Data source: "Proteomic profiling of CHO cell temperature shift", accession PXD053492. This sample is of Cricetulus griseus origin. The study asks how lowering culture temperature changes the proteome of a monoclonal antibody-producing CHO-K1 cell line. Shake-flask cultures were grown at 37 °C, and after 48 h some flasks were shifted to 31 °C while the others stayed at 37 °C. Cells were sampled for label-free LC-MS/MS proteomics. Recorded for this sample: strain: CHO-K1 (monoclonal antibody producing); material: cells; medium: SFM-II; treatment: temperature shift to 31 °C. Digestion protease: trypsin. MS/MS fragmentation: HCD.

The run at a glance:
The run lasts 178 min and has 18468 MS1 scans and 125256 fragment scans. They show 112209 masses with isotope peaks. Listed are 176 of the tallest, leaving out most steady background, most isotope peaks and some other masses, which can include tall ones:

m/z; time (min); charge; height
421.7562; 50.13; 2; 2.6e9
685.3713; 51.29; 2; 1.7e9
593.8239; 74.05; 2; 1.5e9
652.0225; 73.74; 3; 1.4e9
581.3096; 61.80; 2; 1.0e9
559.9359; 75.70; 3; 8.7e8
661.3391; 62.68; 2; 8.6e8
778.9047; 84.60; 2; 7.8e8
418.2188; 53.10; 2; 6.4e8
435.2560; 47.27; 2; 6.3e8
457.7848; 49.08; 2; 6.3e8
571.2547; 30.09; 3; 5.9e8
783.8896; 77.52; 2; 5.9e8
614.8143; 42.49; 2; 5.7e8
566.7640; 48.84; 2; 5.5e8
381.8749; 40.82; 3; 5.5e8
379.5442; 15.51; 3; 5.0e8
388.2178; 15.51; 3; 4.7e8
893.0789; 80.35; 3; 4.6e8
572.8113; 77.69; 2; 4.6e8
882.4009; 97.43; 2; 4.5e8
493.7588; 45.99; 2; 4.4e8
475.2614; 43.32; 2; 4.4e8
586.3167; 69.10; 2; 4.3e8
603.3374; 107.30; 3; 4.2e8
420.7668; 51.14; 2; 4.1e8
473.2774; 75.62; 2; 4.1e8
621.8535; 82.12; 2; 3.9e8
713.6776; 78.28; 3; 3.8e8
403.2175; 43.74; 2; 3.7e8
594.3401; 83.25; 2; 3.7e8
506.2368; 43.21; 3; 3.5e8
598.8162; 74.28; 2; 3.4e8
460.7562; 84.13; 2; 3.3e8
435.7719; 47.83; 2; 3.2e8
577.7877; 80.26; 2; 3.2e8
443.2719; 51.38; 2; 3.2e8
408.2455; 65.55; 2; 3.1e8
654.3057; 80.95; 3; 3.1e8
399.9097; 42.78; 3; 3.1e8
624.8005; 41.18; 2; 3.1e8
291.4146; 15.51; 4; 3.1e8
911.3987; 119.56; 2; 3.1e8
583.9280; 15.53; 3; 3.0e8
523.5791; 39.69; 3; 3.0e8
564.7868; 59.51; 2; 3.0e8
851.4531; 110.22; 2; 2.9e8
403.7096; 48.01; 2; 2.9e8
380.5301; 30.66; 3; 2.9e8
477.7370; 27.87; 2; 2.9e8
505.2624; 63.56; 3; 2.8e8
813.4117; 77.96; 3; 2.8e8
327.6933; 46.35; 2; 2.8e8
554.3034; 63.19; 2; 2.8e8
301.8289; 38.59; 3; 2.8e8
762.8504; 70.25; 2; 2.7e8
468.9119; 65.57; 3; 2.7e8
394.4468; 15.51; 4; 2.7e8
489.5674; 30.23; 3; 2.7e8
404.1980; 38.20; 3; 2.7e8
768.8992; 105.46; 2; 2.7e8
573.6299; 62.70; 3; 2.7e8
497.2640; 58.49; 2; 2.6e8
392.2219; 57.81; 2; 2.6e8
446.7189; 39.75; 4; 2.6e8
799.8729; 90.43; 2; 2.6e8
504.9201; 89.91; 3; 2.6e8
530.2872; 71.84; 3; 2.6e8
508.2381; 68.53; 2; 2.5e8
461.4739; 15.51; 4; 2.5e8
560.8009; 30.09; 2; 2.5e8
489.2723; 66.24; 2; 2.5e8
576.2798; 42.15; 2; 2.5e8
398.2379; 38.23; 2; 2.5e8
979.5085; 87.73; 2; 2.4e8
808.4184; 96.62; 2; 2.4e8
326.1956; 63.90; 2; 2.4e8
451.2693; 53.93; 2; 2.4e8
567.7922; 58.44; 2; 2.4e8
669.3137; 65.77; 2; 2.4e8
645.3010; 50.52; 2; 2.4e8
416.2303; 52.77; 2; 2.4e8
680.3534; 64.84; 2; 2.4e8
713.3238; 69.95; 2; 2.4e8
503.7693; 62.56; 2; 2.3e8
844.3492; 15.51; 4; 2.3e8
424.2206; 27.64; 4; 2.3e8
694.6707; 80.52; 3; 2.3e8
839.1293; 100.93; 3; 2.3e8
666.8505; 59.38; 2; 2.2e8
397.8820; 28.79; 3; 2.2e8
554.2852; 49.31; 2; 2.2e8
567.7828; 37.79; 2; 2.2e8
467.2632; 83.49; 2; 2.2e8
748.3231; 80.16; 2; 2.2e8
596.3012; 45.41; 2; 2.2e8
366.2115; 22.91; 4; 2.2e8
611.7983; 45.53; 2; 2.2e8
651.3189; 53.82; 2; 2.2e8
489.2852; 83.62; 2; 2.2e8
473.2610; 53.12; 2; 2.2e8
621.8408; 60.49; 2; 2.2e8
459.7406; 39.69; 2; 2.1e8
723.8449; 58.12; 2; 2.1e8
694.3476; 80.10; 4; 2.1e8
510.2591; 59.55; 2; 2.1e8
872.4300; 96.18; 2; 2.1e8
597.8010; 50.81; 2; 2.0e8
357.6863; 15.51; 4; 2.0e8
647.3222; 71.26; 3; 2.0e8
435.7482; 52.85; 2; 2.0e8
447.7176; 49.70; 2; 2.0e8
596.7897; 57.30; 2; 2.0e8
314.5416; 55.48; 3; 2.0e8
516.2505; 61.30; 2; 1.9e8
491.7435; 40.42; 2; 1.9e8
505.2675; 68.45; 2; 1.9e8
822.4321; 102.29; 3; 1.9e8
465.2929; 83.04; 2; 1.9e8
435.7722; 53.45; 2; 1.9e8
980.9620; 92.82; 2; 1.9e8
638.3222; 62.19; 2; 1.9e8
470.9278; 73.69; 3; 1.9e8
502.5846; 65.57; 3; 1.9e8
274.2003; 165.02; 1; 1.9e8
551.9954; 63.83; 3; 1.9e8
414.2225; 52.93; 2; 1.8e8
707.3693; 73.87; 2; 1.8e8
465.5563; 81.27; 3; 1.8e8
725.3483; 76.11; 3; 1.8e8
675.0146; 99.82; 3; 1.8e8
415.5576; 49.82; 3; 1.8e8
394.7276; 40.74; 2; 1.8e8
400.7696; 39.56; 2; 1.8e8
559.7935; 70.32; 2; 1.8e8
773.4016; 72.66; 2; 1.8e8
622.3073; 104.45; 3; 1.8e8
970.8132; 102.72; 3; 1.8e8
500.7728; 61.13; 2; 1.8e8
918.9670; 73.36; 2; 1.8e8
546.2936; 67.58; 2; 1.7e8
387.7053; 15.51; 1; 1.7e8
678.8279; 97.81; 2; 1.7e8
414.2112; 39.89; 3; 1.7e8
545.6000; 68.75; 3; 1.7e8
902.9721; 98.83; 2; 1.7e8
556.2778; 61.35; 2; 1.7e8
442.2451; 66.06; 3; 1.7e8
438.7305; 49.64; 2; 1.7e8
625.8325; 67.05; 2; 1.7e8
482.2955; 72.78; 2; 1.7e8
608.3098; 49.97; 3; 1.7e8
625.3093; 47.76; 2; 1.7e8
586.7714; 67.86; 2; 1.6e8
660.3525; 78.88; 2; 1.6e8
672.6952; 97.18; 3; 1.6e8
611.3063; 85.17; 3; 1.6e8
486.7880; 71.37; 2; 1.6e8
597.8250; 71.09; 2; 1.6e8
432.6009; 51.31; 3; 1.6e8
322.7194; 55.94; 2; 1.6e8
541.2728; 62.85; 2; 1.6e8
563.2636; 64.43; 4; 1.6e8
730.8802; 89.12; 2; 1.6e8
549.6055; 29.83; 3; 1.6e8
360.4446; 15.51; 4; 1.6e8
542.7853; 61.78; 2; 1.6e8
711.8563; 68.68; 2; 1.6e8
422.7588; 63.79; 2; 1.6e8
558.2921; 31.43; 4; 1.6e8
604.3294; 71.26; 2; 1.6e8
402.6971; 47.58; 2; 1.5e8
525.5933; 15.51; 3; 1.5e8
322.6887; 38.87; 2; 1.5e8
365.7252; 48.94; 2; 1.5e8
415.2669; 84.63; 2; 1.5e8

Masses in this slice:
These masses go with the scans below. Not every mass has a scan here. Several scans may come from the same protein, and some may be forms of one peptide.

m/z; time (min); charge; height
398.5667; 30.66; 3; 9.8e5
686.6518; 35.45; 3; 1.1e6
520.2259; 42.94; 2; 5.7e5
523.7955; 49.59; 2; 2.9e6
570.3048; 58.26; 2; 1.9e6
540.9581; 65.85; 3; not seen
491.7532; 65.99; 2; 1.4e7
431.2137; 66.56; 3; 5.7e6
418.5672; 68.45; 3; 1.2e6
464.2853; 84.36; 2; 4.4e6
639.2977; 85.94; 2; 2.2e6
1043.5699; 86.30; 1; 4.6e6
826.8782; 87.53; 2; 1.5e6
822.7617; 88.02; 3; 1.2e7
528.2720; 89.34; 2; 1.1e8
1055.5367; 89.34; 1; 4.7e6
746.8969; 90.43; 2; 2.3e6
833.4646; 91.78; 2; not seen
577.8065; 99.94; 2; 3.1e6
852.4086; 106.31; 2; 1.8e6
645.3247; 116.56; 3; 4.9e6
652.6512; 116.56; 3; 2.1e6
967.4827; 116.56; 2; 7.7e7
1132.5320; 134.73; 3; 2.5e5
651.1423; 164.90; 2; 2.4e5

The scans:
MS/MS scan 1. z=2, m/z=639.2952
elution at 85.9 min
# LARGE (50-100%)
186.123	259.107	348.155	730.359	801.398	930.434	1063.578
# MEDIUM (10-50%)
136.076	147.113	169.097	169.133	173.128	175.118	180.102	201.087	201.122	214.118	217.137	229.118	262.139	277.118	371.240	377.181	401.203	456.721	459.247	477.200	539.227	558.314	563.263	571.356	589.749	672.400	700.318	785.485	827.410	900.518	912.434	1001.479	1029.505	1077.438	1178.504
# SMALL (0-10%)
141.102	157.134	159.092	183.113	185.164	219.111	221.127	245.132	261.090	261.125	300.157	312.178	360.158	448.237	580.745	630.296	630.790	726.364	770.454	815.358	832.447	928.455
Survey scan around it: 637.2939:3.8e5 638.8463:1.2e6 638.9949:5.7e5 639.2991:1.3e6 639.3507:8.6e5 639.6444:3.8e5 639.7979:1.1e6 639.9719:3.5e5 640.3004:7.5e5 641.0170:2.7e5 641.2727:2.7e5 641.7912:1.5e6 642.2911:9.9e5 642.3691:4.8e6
Ions assigned:
- y1 +R, 175.118
- y2 +H, 312.178
- y3 +F, 459.247
- y4 +V, 558.314
- y6 +GD, 730.359
- y7 +A, 801.398
- y7++, 401.203
- y8 +E, 930.434
- y9 +A, 1001.479
- b2 +(ac)-SF, 277.118
- b3 +A, 348.155
- b4 +E, 477.200
- y8-H2O, 912.434
- y8-H2O++, 456.721
- b2-H2O, 259.107
- precursor-H2O++, 630.296
- precursor-NH3++, 630.790
Possible peptides:
  (ac)-SFAEAGDVFHR	99%
Source protein: Serine/threonine-protein phosphatase CPPED1 (Cpped1, A0A3L7HBF4)
Probable co-eluting peptide: NVYDLTSIPVR (2+), giving b2 214.118, y3 371.240, b3 377.181, y5 571.356, y6 672.400, y7 785.485, y8 900.518, y9 1063.578

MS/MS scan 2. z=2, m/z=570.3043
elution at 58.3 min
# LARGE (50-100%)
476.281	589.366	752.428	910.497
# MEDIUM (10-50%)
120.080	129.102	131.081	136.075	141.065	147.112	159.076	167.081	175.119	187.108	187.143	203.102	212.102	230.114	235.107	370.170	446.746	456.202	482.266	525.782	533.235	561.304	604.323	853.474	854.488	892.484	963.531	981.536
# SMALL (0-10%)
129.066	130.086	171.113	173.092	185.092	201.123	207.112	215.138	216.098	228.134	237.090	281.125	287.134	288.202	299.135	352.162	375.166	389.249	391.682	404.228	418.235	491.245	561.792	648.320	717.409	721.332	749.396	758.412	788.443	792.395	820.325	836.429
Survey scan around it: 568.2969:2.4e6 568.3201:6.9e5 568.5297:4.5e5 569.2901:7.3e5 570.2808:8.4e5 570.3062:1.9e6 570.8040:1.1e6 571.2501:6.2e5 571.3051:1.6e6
Ions assigned:
- y1 +R, 175.119
- y2 +L, 288.202
- y3 +T, 389.249
- y4 +S, 476.281
- y5 +I, 589.366
- y6 +Y, 752.428
- y7 +T, 853.474
- y8 +G, 910.497
- y9 +A, 981.536
- b2 +AS, 159.076
- b3 +A, 230.114
- b4 +G, 287.134
- y7-H2O++, 418.235
- y8-H2O, 892.484
- y8-H2O++, 446.746
- y9-H2O, 963.531
- y9-H2O++, 482.266
- y10-H2O++, 525.782
- b2-H2O, 141.065
- b3-H2O, 212.102
- b5-H2O, 370.170
- b6-H2O, 533.235
- a2, 131.081
- precursor-H2O++, 561.304
- precursor-NH3++, 561.792
- internal-AG, 129.066
- internal-TL-CO, 187.143
- internal-IS, 201.123
- internal-TL, 215.138
- internal-SAG, 216.098
- Y immonium, 136.075
Possible peptides:
  ASAGTYISTLR	99%
Source protein: Proteasome subunit beta (Psmb8, A0A3L7ILB3)

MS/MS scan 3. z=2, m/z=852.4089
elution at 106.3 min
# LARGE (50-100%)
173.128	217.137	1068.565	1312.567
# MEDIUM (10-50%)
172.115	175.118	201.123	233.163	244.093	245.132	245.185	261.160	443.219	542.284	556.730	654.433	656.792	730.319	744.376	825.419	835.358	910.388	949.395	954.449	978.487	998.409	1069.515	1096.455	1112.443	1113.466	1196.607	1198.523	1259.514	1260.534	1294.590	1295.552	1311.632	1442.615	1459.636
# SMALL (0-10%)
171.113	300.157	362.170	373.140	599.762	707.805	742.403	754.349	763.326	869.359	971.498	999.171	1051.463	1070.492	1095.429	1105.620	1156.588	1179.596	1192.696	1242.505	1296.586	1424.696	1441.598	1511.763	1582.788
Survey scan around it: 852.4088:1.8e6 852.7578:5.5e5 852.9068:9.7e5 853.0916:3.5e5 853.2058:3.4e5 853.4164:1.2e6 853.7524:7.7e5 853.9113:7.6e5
Ions assigned:
- y2 +IL, 245.185
- b2 +SI, 201.123
- b7, 825.419
- b8 +E, 954.449
- b10 +DE, 1198.523
- b10++, 599.762
- b11 +N, 1312.567
- b11++, 656.792
- b12 +F, 1459.636
- b12++, 730.319
- b9-H2O, 1051.463
- b12-NH3, 1442.615
- a2, 173.128
- internal-FI-CO, 233.163
- internal-EN, 244.093
- internal-FI, 261.160
Possible peptides:
  SIYGEKFEDENFIL	80%
Source protein: Peptidyl-prolyl cis-trans isomerase A (PPIA, P14851), if the peptide is right

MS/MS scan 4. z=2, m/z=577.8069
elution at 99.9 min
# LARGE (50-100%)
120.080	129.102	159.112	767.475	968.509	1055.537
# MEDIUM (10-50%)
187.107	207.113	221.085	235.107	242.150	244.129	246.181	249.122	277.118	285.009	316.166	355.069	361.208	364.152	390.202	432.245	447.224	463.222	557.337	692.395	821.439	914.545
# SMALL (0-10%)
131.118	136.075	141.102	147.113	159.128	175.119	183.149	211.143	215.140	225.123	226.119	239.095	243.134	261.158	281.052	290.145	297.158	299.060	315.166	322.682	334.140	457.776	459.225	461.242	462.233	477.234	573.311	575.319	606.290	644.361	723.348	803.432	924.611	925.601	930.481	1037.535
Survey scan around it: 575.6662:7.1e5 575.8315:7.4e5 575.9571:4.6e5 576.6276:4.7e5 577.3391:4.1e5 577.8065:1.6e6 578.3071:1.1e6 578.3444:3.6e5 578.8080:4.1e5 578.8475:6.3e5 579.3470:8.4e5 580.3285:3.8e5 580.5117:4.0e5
Ions assigned:
- y2 +KV, 246.181
- y3 +D, 361.208
- y4 +A, 432.245
- y6 +LF, 692.395
- y7 +E, 821.439
- y8 +F, 968.509
- y9 +S, 1055.537
- b2 +VS, 187.107
- b4 +FE, 463.222
- b9, 1037.535
- y7-H2O, 803.432
- b3-H2O, 316.166
- a2, 159.112
- internal-SF-CO, 207.113
- internal-EL-CO, 215.140
- internal-EL-H2O, 225.123
- internal-SF, 235.107
- internal-EL, 243.134
- internal-DK, 244.129
- internal-FE-CO, 249.122
- internal-LF, 261.158
- internal-FE, 277.118
- internal-ADK, 315.166
- internal-FAD, 334.140
- internal-SFE, 364.152
- internal-FEL, 390.202
- internal-LFAD, 447.224
- internal-ELFA, 461.242
- internal-FADK, 462.233
- internal-SFEL, 477.234
- F immonium, 120.080
Possible peptides:
  VSFELFADKV	99%
Source protein: Peptidyl-prolyl cis-trans isomerase A (PPIA, P14851)

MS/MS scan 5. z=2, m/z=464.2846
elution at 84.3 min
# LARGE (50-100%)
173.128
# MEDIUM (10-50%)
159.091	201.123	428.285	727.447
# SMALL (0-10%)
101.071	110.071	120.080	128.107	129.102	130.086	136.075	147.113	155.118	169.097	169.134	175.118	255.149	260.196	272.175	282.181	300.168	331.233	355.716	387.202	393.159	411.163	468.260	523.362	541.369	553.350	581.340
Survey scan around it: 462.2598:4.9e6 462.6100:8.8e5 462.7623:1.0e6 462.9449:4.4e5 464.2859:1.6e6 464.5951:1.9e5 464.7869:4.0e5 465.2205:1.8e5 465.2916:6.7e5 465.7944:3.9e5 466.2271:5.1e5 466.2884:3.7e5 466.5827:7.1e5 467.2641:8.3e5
Ions assigned:
- y1 +K, 147.113
- y2 +I, 260.196
- y3 +A, 331.233
- y4 +P, 428.285
- y5 +L, 541.369
- y6 +W, 727.447
- b2 +TV, 201.123
- b3 +W, 387.202
- y1-H2O, 129.102
- y1-NH3, 130.086
- y6-NH3++, 355.716
- a2, 173.128
- internal-PA, 169.097
- internal-WL-CO, 272.175
- internal-LPA, 282.181
- internal-WL, 300.168
- internal-WLPA, 468.260
- W immonium, 159.091
Possible peptides:
  TVWLPAIK	99%
Source protein: AP complex subunit beta (Ap1b1, A0A8C2MXD4)

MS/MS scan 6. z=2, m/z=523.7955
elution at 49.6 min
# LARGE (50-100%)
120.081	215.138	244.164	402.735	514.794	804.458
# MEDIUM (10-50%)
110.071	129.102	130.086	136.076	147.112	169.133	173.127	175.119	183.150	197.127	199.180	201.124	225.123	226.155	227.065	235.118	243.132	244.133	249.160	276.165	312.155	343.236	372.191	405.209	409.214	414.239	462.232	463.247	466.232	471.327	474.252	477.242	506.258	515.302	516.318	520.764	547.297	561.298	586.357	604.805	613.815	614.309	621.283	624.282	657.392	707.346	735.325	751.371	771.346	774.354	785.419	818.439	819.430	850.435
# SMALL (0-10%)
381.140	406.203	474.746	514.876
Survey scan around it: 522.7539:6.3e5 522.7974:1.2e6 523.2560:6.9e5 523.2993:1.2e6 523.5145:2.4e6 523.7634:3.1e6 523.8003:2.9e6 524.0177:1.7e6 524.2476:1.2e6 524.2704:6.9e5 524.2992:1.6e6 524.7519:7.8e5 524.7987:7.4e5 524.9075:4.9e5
Ions assigned:
- y1 +K, 147.112
- y2 +P, 244.164
- y3 +V, 343.236
- y4 +K, 471.327
- y5 +D, 586.357
- y6 +A, 657.392
- y7 +F, 804.458
- y7++, 402.735
- b2 +EL, 243.132
- y1-H2O, 129.102
- y1-NH3, 130.086
- y2-H2O, 226.155
- b2-H2O, 225.123
- b3-H2O, 372.191
- b7-H2O, 785.419
- a2, 215.138
- precursor-H2O++, 514.794
- internal-FADK, 462.232
- F immonium, 120.081
- b2 13C, 244.133
Possible peptides:
  ELFADKVPK	99%
Source protein: Peptidyl-prolyl cis-trans isomerase A (PPIA, P14851)

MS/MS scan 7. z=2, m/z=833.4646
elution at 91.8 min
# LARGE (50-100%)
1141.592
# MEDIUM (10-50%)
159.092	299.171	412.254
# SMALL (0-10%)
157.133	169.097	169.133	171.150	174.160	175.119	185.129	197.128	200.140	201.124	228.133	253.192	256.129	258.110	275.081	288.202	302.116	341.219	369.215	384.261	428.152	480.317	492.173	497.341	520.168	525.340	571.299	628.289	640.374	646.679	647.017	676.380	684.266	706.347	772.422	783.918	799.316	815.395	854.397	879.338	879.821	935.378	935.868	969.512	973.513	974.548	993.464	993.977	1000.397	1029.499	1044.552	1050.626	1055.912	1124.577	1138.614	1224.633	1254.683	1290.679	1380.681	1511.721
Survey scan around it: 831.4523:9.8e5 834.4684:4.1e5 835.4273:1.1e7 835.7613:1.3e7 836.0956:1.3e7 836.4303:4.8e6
Ions assigned:
- y1 +R, 175.119
- y2 +I, 288.202
- y8, 973.513
- y9 +A, 1044.552
- y10 +P, 1141.592
- y10++, 571.299
- y11 +L, 1254.683
- b2 +AI, 185.129
- b3 +N, 299.171
- b4 +L, 412.254
- b5 +L, 525.340
- y10-NH3, 1124.577
- a2, 157.133
- a4, 384.261
- internal-PA, 169.097
- internal-IN-CO, 200.140
- internal-IN, 228.133
- internal-INL, 341.219
Possible peptides:
  AINLLPANTQINDIR	99%
Source protein: Vam6/Vps39-like protein isoform X3 (Vps39, A0A9J7JSB3)

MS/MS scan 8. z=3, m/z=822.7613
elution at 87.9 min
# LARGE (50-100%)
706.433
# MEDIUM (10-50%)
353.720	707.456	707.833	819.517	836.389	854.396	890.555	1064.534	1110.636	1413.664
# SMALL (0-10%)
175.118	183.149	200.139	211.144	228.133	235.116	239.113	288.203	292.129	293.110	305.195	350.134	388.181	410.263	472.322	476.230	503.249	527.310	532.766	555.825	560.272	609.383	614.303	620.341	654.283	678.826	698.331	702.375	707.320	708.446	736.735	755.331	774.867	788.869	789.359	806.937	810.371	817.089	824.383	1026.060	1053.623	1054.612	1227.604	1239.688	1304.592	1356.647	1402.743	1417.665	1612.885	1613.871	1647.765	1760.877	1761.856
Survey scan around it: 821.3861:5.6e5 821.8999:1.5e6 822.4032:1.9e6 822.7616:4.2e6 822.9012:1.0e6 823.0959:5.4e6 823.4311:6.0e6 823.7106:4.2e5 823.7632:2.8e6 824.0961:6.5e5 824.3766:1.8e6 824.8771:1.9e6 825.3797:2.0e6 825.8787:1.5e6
Ions assigned: no ion series assigned
Possible peptides: unidentified

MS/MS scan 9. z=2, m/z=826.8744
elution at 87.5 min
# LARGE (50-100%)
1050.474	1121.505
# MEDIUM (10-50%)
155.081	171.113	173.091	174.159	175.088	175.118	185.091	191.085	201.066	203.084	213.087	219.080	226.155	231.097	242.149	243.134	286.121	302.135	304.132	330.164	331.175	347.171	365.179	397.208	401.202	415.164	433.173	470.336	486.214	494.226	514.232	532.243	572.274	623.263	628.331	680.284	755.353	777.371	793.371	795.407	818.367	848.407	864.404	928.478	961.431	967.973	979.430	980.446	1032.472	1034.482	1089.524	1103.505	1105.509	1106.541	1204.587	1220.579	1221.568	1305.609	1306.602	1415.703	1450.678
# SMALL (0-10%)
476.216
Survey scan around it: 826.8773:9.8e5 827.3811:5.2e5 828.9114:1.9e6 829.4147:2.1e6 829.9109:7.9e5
Ions assigned:
- y2 +W(diox)K, 365.179
- y3 +E, 494.226
- y4 +E, 623.263
- y5 +G, 680.284
- y6 +L, 793.371
- y7 +A, 864.404
- y8 +D, 979.430
- y9 +A, 1050.474
- y10 +A, 1121.505
- y11 +V, 1220.579
- y13 +TE, 1450.678
- b2 +MA, 203.084
- b3 +T, 304.132
- b4 +E, 433.173
- b5 +V, 532.243
- y2-H2O, 347.171
- y3-H2O, 476.216
- y8-H2O, 961.431
- y9-H2O, 1032.472
- y10-H2O, 1103.505
- b3-H2O, 286.121
- b4-H2O, 415.164
- b5-H2O, 514.232
- a2, 175.088
- precursor-NH3++, 818.367
- internal-AT-H2O, 155.081
- internal-VA, 171.113
- internal-AT, 173.091
- internal-TE-H2O, 213.087
- internal-TE, 231.097
- internal-VAA, 242.149
- internal-ATE, 302.135
- internal-TEV, 330.164
- internal-ATEV, 401.202
Possible peptides:
  MATEVAADALGEEW(diox)K	90%
Source protein: 40S ribosomal protein S6 (Rps6, A0A9J7JG50)

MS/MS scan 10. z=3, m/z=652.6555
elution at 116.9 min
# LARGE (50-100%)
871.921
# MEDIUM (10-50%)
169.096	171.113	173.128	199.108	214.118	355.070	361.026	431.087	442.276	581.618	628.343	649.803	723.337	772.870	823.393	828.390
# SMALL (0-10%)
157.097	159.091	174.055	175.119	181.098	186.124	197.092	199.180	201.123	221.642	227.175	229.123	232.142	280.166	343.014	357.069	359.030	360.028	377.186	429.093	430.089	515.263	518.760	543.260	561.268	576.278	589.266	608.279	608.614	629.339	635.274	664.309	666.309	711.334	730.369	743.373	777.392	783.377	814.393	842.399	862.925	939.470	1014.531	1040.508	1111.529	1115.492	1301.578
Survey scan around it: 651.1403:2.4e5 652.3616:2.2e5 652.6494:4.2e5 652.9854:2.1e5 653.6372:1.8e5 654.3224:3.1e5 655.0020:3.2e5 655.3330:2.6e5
Ions assigned:
- y1 +R, 175.119
- y2 +G, 232.142
- y4 +PL, 442.276
- y4++, 221.642
- y6 +GE, 628.343
- y7 +D, 743.373
- y8 +A, 814.393
- y10 +IS, 1014.531
- y11++ +D(na), 576.278
- y12++ +F, 649.803
- y13++ +F, 723.337
- y14++ +V, 772.870
- y15++ +T, 823.393
- y16++ +P, 871.921
- y16+++, 581.618
- b2 +VN, 214.118
- y16-H2O++, 862.925
- b2-NH3, 197.092
- a2, 186.124
- internal-LG, 171.113
- internal-TV-CO, 173.128
- internal-PT-H2O, 181.098
- internal-PT, 199.108
- internal-TV, 201.123
Possible peptides:
  VNPTVFFDISADGEPLGR, carrying a sodium ion in place of a proton (+21.982 Da) at an undetermined site	90%
Source protein: Peptidyl-prolyl cis-trans isomerase A (PPIA, P14851)

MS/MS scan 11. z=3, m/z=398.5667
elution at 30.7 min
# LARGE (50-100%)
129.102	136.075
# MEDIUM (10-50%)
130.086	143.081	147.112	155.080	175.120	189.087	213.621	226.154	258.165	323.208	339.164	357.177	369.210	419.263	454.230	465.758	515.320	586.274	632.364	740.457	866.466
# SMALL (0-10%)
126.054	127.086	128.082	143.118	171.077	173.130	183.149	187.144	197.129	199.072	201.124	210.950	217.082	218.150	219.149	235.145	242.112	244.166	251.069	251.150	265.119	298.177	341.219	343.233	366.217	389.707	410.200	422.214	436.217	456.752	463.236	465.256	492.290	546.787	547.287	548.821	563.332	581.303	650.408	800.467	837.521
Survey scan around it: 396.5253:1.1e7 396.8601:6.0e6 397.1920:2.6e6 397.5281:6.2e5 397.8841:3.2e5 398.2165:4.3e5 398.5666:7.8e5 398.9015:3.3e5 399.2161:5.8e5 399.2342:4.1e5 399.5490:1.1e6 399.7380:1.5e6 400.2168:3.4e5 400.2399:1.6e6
Ions assigned:
- y1 +K, 147.112
- y2 +A, 218.150
- y5 +PSL, 515.320
- y5++, 258.165
- y7 +PK, 740.457
- y8 +P, 837.521
- y8++, 419.263
- y11++ +GTT, 548.821
- y11+++, 366.217
- b2 +PG, 155.080
- b4 +TT, 357.177
- b5 +P, 454.230
- y1-H2O, 129.102
- y1-NH3, 130.086
- y2-NH3, 201.124
- b4-H2O, 339.164
- b5-H2O, 436.217
- a2, 127.086
- internal-PSL, 298.177
- internal-PPK, 323.208
- internal-PSLA, 369.210
Possible peptides:
  PGTTPPKPSLAK	90%

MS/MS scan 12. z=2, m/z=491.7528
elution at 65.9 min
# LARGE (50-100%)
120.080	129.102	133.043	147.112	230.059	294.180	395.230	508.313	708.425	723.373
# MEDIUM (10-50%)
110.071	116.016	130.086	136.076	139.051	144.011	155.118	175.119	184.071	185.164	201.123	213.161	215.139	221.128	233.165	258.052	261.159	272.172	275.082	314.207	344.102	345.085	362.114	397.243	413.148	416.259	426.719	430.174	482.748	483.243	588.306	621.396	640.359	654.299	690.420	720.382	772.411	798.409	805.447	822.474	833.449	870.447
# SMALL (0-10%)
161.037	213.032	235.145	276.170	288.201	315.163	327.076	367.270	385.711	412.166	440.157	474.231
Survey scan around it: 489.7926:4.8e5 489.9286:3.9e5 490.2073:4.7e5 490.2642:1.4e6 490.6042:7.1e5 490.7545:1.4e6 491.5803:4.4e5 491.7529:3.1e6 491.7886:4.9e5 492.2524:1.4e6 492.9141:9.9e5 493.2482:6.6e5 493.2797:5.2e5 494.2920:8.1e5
Ions assigned:
- y1 +K, 147.112
- y2 +F, 294.180
- y3 +T, 395.230
- y4 +L, 508.313
- y5 +L, 621.396
- y6 +S, 708.425
- y7 +N, 822.474
- b2 +C(cam)N, 275.082
- b3 +S, 362.114
- y1-H2O, 129.102
- y1-NH3, 130.086
- y2-H2O, 276.170
- y6-H2O, 690.420
- y7-NH3, 805.447
- b2-NH3, 258.052
- b3-H2O, 344.102
- b3-NH3, 345.085
- a1, 133.043
- precursor-H2O++, 482.748
- precursor-NH3++, 483.243
- internal-SL, 201.123
- internal-LT, 215.139
- internal-SLL, 314.207
- internal-NSL, 315.163
- F immonium, 120.080
Possible peptides:
  C(cam)NSLLTFK	99%
Source protein: Lysosome-associated membrane glycoprotein 2 (LAMP2, P49130)

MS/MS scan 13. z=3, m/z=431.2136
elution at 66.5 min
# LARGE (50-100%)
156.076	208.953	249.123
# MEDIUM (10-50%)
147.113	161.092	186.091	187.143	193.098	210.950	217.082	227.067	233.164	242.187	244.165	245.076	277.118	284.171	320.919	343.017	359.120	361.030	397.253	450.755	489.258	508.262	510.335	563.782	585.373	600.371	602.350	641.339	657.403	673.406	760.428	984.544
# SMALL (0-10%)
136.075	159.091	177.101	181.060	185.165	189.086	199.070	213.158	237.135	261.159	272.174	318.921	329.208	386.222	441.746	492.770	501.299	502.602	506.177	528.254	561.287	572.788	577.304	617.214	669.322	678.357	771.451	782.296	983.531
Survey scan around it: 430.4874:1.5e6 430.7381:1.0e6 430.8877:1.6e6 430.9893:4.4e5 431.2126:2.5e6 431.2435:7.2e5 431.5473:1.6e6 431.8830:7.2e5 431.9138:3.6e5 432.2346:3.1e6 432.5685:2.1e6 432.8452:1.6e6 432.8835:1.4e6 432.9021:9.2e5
Ions assigned:
- y1 +H, 156.076
- y2 +K, 284.171
- y3 +L, 397.253
- y4 +I, 510.335
- y5 +F, 657.403
- y5++, 329.208
- y6 +N, 771.451
- y6++, 386.222
- y7++ +E, 450.755
- y8++ +D, 508.262
- y9++ +E, 572.788
- b2 +FE, 277.118
- b6, 782.296
- y7-H2O++, 441.746
- y9-H2O++, 563.782
- b5-H2O, 617.214
- a2, 249.123
- internal-DEN, 359.120
Possible peptides:
  FEDENFILKH	99%
Source protein: Peptidyl-prolyl cis-trans isomerase A (PPIA, P14851)

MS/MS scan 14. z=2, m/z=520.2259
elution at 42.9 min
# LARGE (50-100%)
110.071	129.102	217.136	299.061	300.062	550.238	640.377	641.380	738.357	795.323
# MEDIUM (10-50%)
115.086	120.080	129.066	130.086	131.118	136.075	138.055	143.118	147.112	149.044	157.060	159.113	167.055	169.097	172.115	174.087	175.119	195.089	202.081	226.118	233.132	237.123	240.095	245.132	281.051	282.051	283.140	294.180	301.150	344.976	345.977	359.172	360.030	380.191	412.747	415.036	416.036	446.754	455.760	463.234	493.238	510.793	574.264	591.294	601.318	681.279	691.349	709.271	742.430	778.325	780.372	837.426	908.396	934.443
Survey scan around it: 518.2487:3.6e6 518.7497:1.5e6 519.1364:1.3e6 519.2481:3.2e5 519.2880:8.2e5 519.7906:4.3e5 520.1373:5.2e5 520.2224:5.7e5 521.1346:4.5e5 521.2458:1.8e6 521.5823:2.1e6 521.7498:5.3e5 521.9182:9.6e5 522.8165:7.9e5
Ions assigned:
- y1 +R, 175.119
- y5, 550.238
- y6 +M, 681.279
- y7 +N, 795.323
- y8 +L, 908.396
- b2 +ML, 245.132
- b3 +N, 359.172
- a2, 217.136
Possible peptides:
  MLNMGSAC(cam)R	99%
Source protein: Kinesin-like protein KIF2C (KIF2C, P70096)
Probable co-eluting peptide: NSVFQQGMK (2+), giving y1 147.112, b2 202.081, b3 301.150, y4 463.234, y5 591.294, y6 738.357, y7 837.426

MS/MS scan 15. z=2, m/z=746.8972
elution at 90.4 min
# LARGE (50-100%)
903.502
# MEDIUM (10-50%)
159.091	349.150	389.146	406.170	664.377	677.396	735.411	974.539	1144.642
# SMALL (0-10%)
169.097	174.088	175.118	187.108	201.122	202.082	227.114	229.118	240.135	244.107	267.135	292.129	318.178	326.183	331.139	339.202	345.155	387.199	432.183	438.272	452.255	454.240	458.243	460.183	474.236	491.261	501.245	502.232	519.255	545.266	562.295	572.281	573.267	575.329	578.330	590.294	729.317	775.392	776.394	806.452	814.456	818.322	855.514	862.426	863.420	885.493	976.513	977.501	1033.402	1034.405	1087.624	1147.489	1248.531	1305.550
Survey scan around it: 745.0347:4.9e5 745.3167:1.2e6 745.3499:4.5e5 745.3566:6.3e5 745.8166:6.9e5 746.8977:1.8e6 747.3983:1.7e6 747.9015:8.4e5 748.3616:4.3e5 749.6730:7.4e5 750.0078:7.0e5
Ions assigned:
- y2 +HA, 227.114
- y3 +V, 326.183
- y4 +Q, 454.240
- y6 +PL, 664.377
- y7 +A, 735.411
- y8 +A, 806.452
- y9 +P, 903.502
- y9++, 452.255
- y10 +A, 974.539
- y11 +L, 1087.624
- y12 +G, 1144.642
- b2 +NS, 202.082
- b3 +F, 349.150
- b4 +G, 406.170
- b5 +L, 519.255
- b6 +A, 590.294
- b3-H2O, 331.139
- b4-NH3, 389.146
- b5-H2O, 501.245
- b5-NH3, 502.232
- b6-H2O, 572.281
- b6-NH3, 573.267
- a2, 174.088
- a5, 491.261
- a6, 562.295
- internal-AP, 169.097
- internal-APA, 240.135
- internal-SFG, 292.129
- internal-FGL, 318.178
- internal-PLQ, 339.202
- internal-PLQV, 438.272
- internal-PLQVH, 575.329
- internal-PAAPLQ, 578.330
Possible peptides:
  NSFGLAPAAPLQVHA	99%
Source protein: AP complex subunit beta (Ap1b1, A0A8C2MXD4)

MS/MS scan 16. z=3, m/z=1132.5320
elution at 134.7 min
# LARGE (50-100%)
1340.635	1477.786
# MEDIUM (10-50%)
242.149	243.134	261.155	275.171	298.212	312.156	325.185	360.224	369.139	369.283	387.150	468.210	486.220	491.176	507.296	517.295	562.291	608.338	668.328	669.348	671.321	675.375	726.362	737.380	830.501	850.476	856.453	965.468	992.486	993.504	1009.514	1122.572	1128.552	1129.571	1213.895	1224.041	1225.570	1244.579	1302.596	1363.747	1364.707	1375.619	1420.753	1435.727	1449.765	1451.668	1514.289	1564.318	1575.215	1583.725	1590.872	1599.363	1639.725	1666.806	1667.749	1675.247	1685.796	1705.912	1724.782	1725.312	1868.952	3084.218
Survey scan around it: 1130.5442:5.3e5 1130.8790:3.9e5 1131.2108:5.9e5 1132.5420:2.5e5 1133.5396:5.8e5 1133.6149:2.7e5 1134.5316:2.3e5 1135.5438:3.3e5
Ions assigned:
- y2 +NK, 261.155
- y3 +V, 360.224
- y4 +F, 507.296
- y5 +T, 608.338
- y6 +E, 737.380
- y7 +L, 850.476
- y9 +YD, 1128.552
- y11 +PD, 1340.635
- y13 +DQ, 1583.725
- b2 +EI, 243.134
- b6, 669.348
- b9 +PGW, 1009.514
- b10 +L, 1122.572
- b12 +EL, 1364.707
- y10-H2O, 1225.570
- y12-NH3, 1451.668
- y14-NH3, 1667.749
- b9-NH3, 992.486
- internal-PDYD, 491.176
Possible peptides:
  EIIQQGPGWLELSEMTDQPDYDLETFVNK	98%
Source protein: Kinesin-like protein KIF2C (KIF2C, P70096)

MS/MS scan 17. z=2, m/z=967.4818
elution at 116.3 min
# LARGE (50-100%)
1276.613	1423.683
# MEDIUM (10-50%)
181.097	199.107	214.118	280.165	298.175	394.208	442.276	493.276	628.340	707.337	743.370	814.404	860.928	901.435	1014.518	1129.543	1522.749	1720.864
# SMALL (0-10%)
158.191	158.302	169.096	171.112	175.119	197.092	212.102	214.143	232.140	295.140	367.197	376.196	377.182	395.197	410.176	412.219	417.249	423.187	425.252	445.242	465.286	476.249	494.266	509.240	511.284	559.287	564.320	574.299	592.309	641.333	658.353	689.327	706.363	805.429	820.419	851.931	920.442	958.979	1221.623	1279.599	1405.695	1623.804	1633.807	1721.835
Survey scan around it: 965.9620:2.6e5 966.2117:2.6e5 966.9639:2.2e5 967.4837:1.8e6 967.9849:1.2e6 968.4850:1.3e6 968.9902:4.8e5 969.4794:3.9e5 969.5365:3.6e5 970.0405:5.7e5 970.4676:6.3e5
Relative to scan 10, this peptide measures about 22.00 Da lighter. Shared peaks include that scan's b2, y1, y2, y4, y6, y7, y8 and y10. Shifted by that mass, divided by the ion's charge: scan 10's y16++ to 860.928.
Ions assigned:
- y1 +R, 175.119
- y2 +G, 232.140
- y4 +PL, 442.276
- y6 +GE, 628.340
- y7 +D, 743.370
- y8 +A, 814.404
- y9 +S, 901.435
- y10 +I, 1014.518
- y11 +D, 1129.543
- y12 +F, 1276.613
- y13 +F, 1423.683
- y14 +V, 1522.749
- y15 +T, 1623.804
- y16 +P, 1720.864
- y16++, 860.928
- b2 +VN, 214.118
- b4 +PT, 412.219
- b5 +V, 511.284
- b6 +F, 658.353
- b7 +F, 805.429
- b8 +D, 920.442
- y4-NH3, 425.252
- y16-H2O++, 851.931
- b2-NH3, 197.092
- b4-H2O, 394.208
- b5-H2O, 493.276
- b6-NH3, 641.333
- precursor-NH3++, 958.979
- internal-LG, 171.112
- internal-PT-H2O, 181.097
- internal-PT, 199.107
- internal-NP, 212.102
- internal-PTV-H2O, 280.165
- internal-PTV, 298.175
- internal-PTVF, 445.242
- internal-VFFD, 509.240
- internal-PTVFF, 592.309
- internal-PTVFFD, 707.337
Possible peptides:
  VNPTVFFDISADGEPLGR	99%
Source protein: Peptidyl-prolyl cis-trans isomerase A (PPIA, P14851)

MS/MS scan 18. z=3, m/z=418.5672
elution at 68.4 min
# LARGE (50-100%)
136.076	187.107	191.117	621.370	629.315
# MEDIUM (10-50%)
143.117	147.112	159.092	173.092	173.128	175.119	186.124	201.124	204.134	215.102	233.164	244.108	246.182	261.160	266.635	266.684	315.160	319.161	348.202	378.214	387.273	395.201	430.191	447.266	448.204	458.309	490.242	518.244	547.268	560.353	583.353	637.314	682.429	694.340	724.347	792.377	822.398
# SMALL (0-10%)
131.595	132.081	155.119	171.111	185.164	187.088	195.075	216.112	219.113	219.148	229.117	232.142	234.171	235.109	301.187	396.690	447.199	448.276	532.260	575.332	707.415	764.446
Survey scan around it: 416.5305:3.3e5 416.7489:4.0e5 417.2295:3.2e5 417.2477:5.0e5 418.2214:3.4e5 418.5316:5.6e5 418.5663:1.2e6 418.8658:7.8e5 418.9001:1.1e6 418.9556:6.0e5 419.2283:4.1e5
Ions assigned:
- y1 +K, 147.112
- y2 +G, 204.134
- y3 +D, 319.161
- y4 +E, 448.204
- y5 +V, 547.268
- y6 +F, 694.340
- b3 +PLH, 348.202
- b4 +V, 447.266
- b5 +L, 560.353
- b6 +F, 707.415
- y2-H2O, 186.124
- y2-NH3, 187.107
- y4-H2O, 430.191
Possible peptides:
  PLHVLFVEDGK	99%
Source protein: AP complex subunit beta (Ap1b1, A0A8C2MXD4)

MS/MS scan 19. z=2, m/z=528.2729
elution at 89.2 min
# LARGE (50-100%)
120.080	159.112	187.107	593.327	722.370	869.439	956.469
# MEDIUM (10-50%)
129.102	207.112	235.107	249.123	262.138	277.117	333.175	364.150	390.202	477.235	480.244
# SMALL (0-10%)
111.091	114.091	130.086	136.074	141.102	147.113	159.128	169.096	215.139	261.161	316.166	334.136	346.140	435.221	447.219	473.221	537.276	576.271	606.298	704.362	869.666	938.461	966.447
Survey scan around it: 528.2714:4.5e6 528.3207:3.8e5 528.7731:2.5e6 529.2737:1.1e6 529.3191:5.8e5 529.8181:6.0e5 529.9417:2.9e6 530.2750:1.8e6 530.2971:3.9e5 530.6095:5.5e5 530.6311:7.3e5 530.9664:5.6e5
Compared with scan 4, the neutral mass is about 99.07 Da lighter. Recurring here: scan 4's b2. Moved by the same mass: scan 4's y2 to 147.113 (y1 here), y3 to 262.138 (y2 here), y4 to 333.175 (y3 here), y6 to 593.327 (y5 here), y7 to 722.370 (y6 here).
Ions assigned:
- y1 +K, 147.113
- y2 +D, 262.138
- y3 +A, 333.175
- y4 +F, 480.244
- y5 +L, 593.327
- y6 +E, 722.370
- y7 +F, 869.439
- y7++, 435.221
- y8 +S, 956.469
- b2 +VS, 187.107
- y1-H2O, 129.102
- y1-NH3, 130.086
- y6-H2O, 704.362
- y8-H2O, 938.461
- b2-H2O, 169.096
- b3-H2O, 316.166
- a2, 159.112
- internal-SF-CO, 207.112
- internal-SF, 235.107
- internal-FE-CO, 249.123
- internal-LF, 261.161
- internal-FE, 277.117
- internal-FAD, 334.136
- internal-SFE-H2O, 346.140
- internal-SFE, 364.150
- internal-FEL, 390.202
- internal-LFAD, 447.219
- internal-SFEL, 477.235
- F immonium, 120.080
Possible peptides:
  VSFELFADK	99%
Source protein: Peptidyl-prolyl cis-trans isomerase A (PPIA, P14851)

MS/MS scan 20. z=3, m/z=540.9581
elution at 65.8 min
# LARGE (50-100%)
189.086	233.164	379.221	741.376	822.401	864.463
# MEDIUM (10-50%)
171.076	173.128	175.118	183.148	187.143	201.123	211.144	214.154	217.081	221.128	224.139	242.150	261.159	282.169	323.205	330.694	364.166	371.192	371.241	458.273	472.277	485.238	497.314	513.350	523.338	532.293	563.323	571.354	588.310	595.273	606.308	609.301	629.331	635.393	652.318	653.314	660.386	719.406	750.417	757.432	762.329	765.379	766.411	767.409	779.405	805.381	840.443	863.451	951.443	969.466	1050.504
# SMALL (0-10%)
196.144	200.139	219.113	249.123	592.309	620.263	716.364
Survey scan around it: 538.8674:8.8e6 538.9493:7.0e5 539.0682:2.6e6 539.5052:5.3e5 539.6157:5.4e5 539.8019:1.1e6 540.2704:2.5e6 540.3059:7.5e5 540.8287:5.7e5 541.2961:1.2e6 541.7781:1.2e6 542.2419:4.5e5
Ions assigned:
- y1 +R, 175.118
- y3 +PV, 371.241
- y4 +S, 458.273
- y5 +L, 571.354
- b7, 765.379
- b9 +EG, 951.443
- b10 +V, 1050.504
- y4-NH3++, 221.128
Possible peptides:
  KGYLSTDEGVLSPVR	90%
Source protein: Solute carrier family 25 member 35 (Slc25a35, G3GY50)

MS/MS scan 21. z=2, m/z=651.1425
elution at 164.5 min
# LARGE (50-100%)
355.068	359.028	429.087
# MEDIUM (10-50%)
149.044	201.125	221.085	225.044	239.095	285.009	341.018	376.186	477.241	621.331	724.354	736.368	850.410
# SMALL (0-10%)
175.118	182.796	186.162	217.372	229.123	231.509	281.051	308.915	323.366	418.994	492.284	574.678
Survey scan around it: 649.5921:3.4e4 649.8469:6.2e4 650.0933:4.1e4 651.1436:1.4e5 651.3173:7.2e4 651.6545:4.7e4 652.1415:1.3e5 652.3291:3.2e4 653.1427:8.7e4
Ions assigned: no ion series assigned
Possible peptides: no peptide assigned

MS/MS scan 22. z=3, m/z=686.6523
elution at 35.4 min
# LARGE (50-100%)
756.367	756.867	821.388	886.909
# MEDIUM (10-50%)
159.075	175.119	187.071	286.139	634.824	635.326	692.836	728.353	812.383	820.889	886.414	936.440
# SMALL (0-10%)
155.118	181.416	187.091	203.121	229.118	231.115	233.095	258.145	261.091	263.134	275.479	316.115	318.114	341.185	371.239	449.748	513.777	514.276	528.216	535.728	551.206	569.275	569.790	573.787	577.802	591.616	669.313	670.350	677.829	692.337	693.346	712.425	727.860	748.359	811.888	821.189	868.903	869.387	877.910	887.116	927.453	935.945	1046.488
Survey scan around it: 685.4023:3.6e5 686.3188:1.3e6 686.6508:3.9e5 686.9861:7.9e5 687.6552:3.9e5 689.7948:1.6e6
Ions assigned: no ion series assigned
Possible peptides: not identified

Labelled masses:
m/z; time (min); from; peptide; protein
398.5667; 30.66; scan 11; PGTTPPKPSLAK; -
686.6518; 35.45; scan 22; no label; -
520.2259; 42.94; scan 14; MLNMGSAC(cam)R; KIF2C
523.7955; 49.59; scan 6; ELFADKVPK; PPIA
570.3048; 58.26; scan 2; ASAGTYISTLR; Psmb8
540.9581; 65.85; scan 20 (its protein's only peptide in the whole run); KGYLSTDEGVLSPVR; Slc25a35 (rests on one peptide)
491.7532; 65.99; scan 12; C(cam)NSLLTFK; LAMP2
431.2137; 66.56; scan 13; FEDENFILKH; PPIA
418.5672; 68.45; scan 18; PLHVLFVEDGK; Ap1b1
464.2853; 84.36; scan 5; TVWLPAIK; Ap1b1
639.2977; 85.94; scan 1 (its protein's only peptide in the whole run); (ac)-SFAEAGDVFHR; Cpped1 (rests on one peptide)
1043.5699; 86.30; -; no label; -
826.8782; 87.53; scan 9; MATEVAADALGEEW(diox)K; Rps6
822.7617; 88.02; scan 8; no label; -
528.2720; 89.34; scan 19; VSFELFADK; PPIA
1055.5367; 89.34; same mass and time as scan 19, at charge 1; VSFELFADK; PPIA
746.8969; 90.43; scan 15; NSFGLAPAAPLQVHA; Ap1b1
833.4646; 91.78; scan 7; AINLLPANTQINDIR; Vps39
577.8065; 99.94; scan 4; VSFELFADKV; PPIA
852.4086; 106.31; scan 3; SIYGEKFEDENFIL (uncertain); PPIA, if the peptide is right
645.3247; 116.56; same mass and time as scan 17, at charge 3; VNPTVFFDISADGEPLGR; PPIA
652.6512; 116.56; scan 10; VNPTVFFDISADGEPLGR and a sodium ion in place of a proton (+21.982 Da), position not fixed by the fragments; PPIA
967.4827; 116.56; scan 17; VNPTVFFDISADGEPLGR; PPIA
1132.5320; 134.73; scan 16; EIIQQGPGWLELSEMTDQPDYDLETFVNK; KIF2C
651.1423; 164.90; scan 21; no label; -

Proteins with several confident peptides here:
- Scans 4, 6, 10, 13, 17 and 19: 5 peptides of Peptidyl-prolyl cis-trans isomerase A (PPIA, P14851). These scans cover residues 2-31 and 83-92 of its 164 residues. Scan 3 may belong here too.
- Scans 5, 15 and 18: 3 peptides of AP complex subunit beta (Ap1b1, A0A8C2MXD4). These scans cover residues 725-732, 773-787 and 834-844 of its 950 residues.
- Scans 14 and 16: 2 peptides of Kinesin-like protein KIF2C (KIF2C, P70096). These scans cover residues 442-450 and 647-675 of its 718 residues.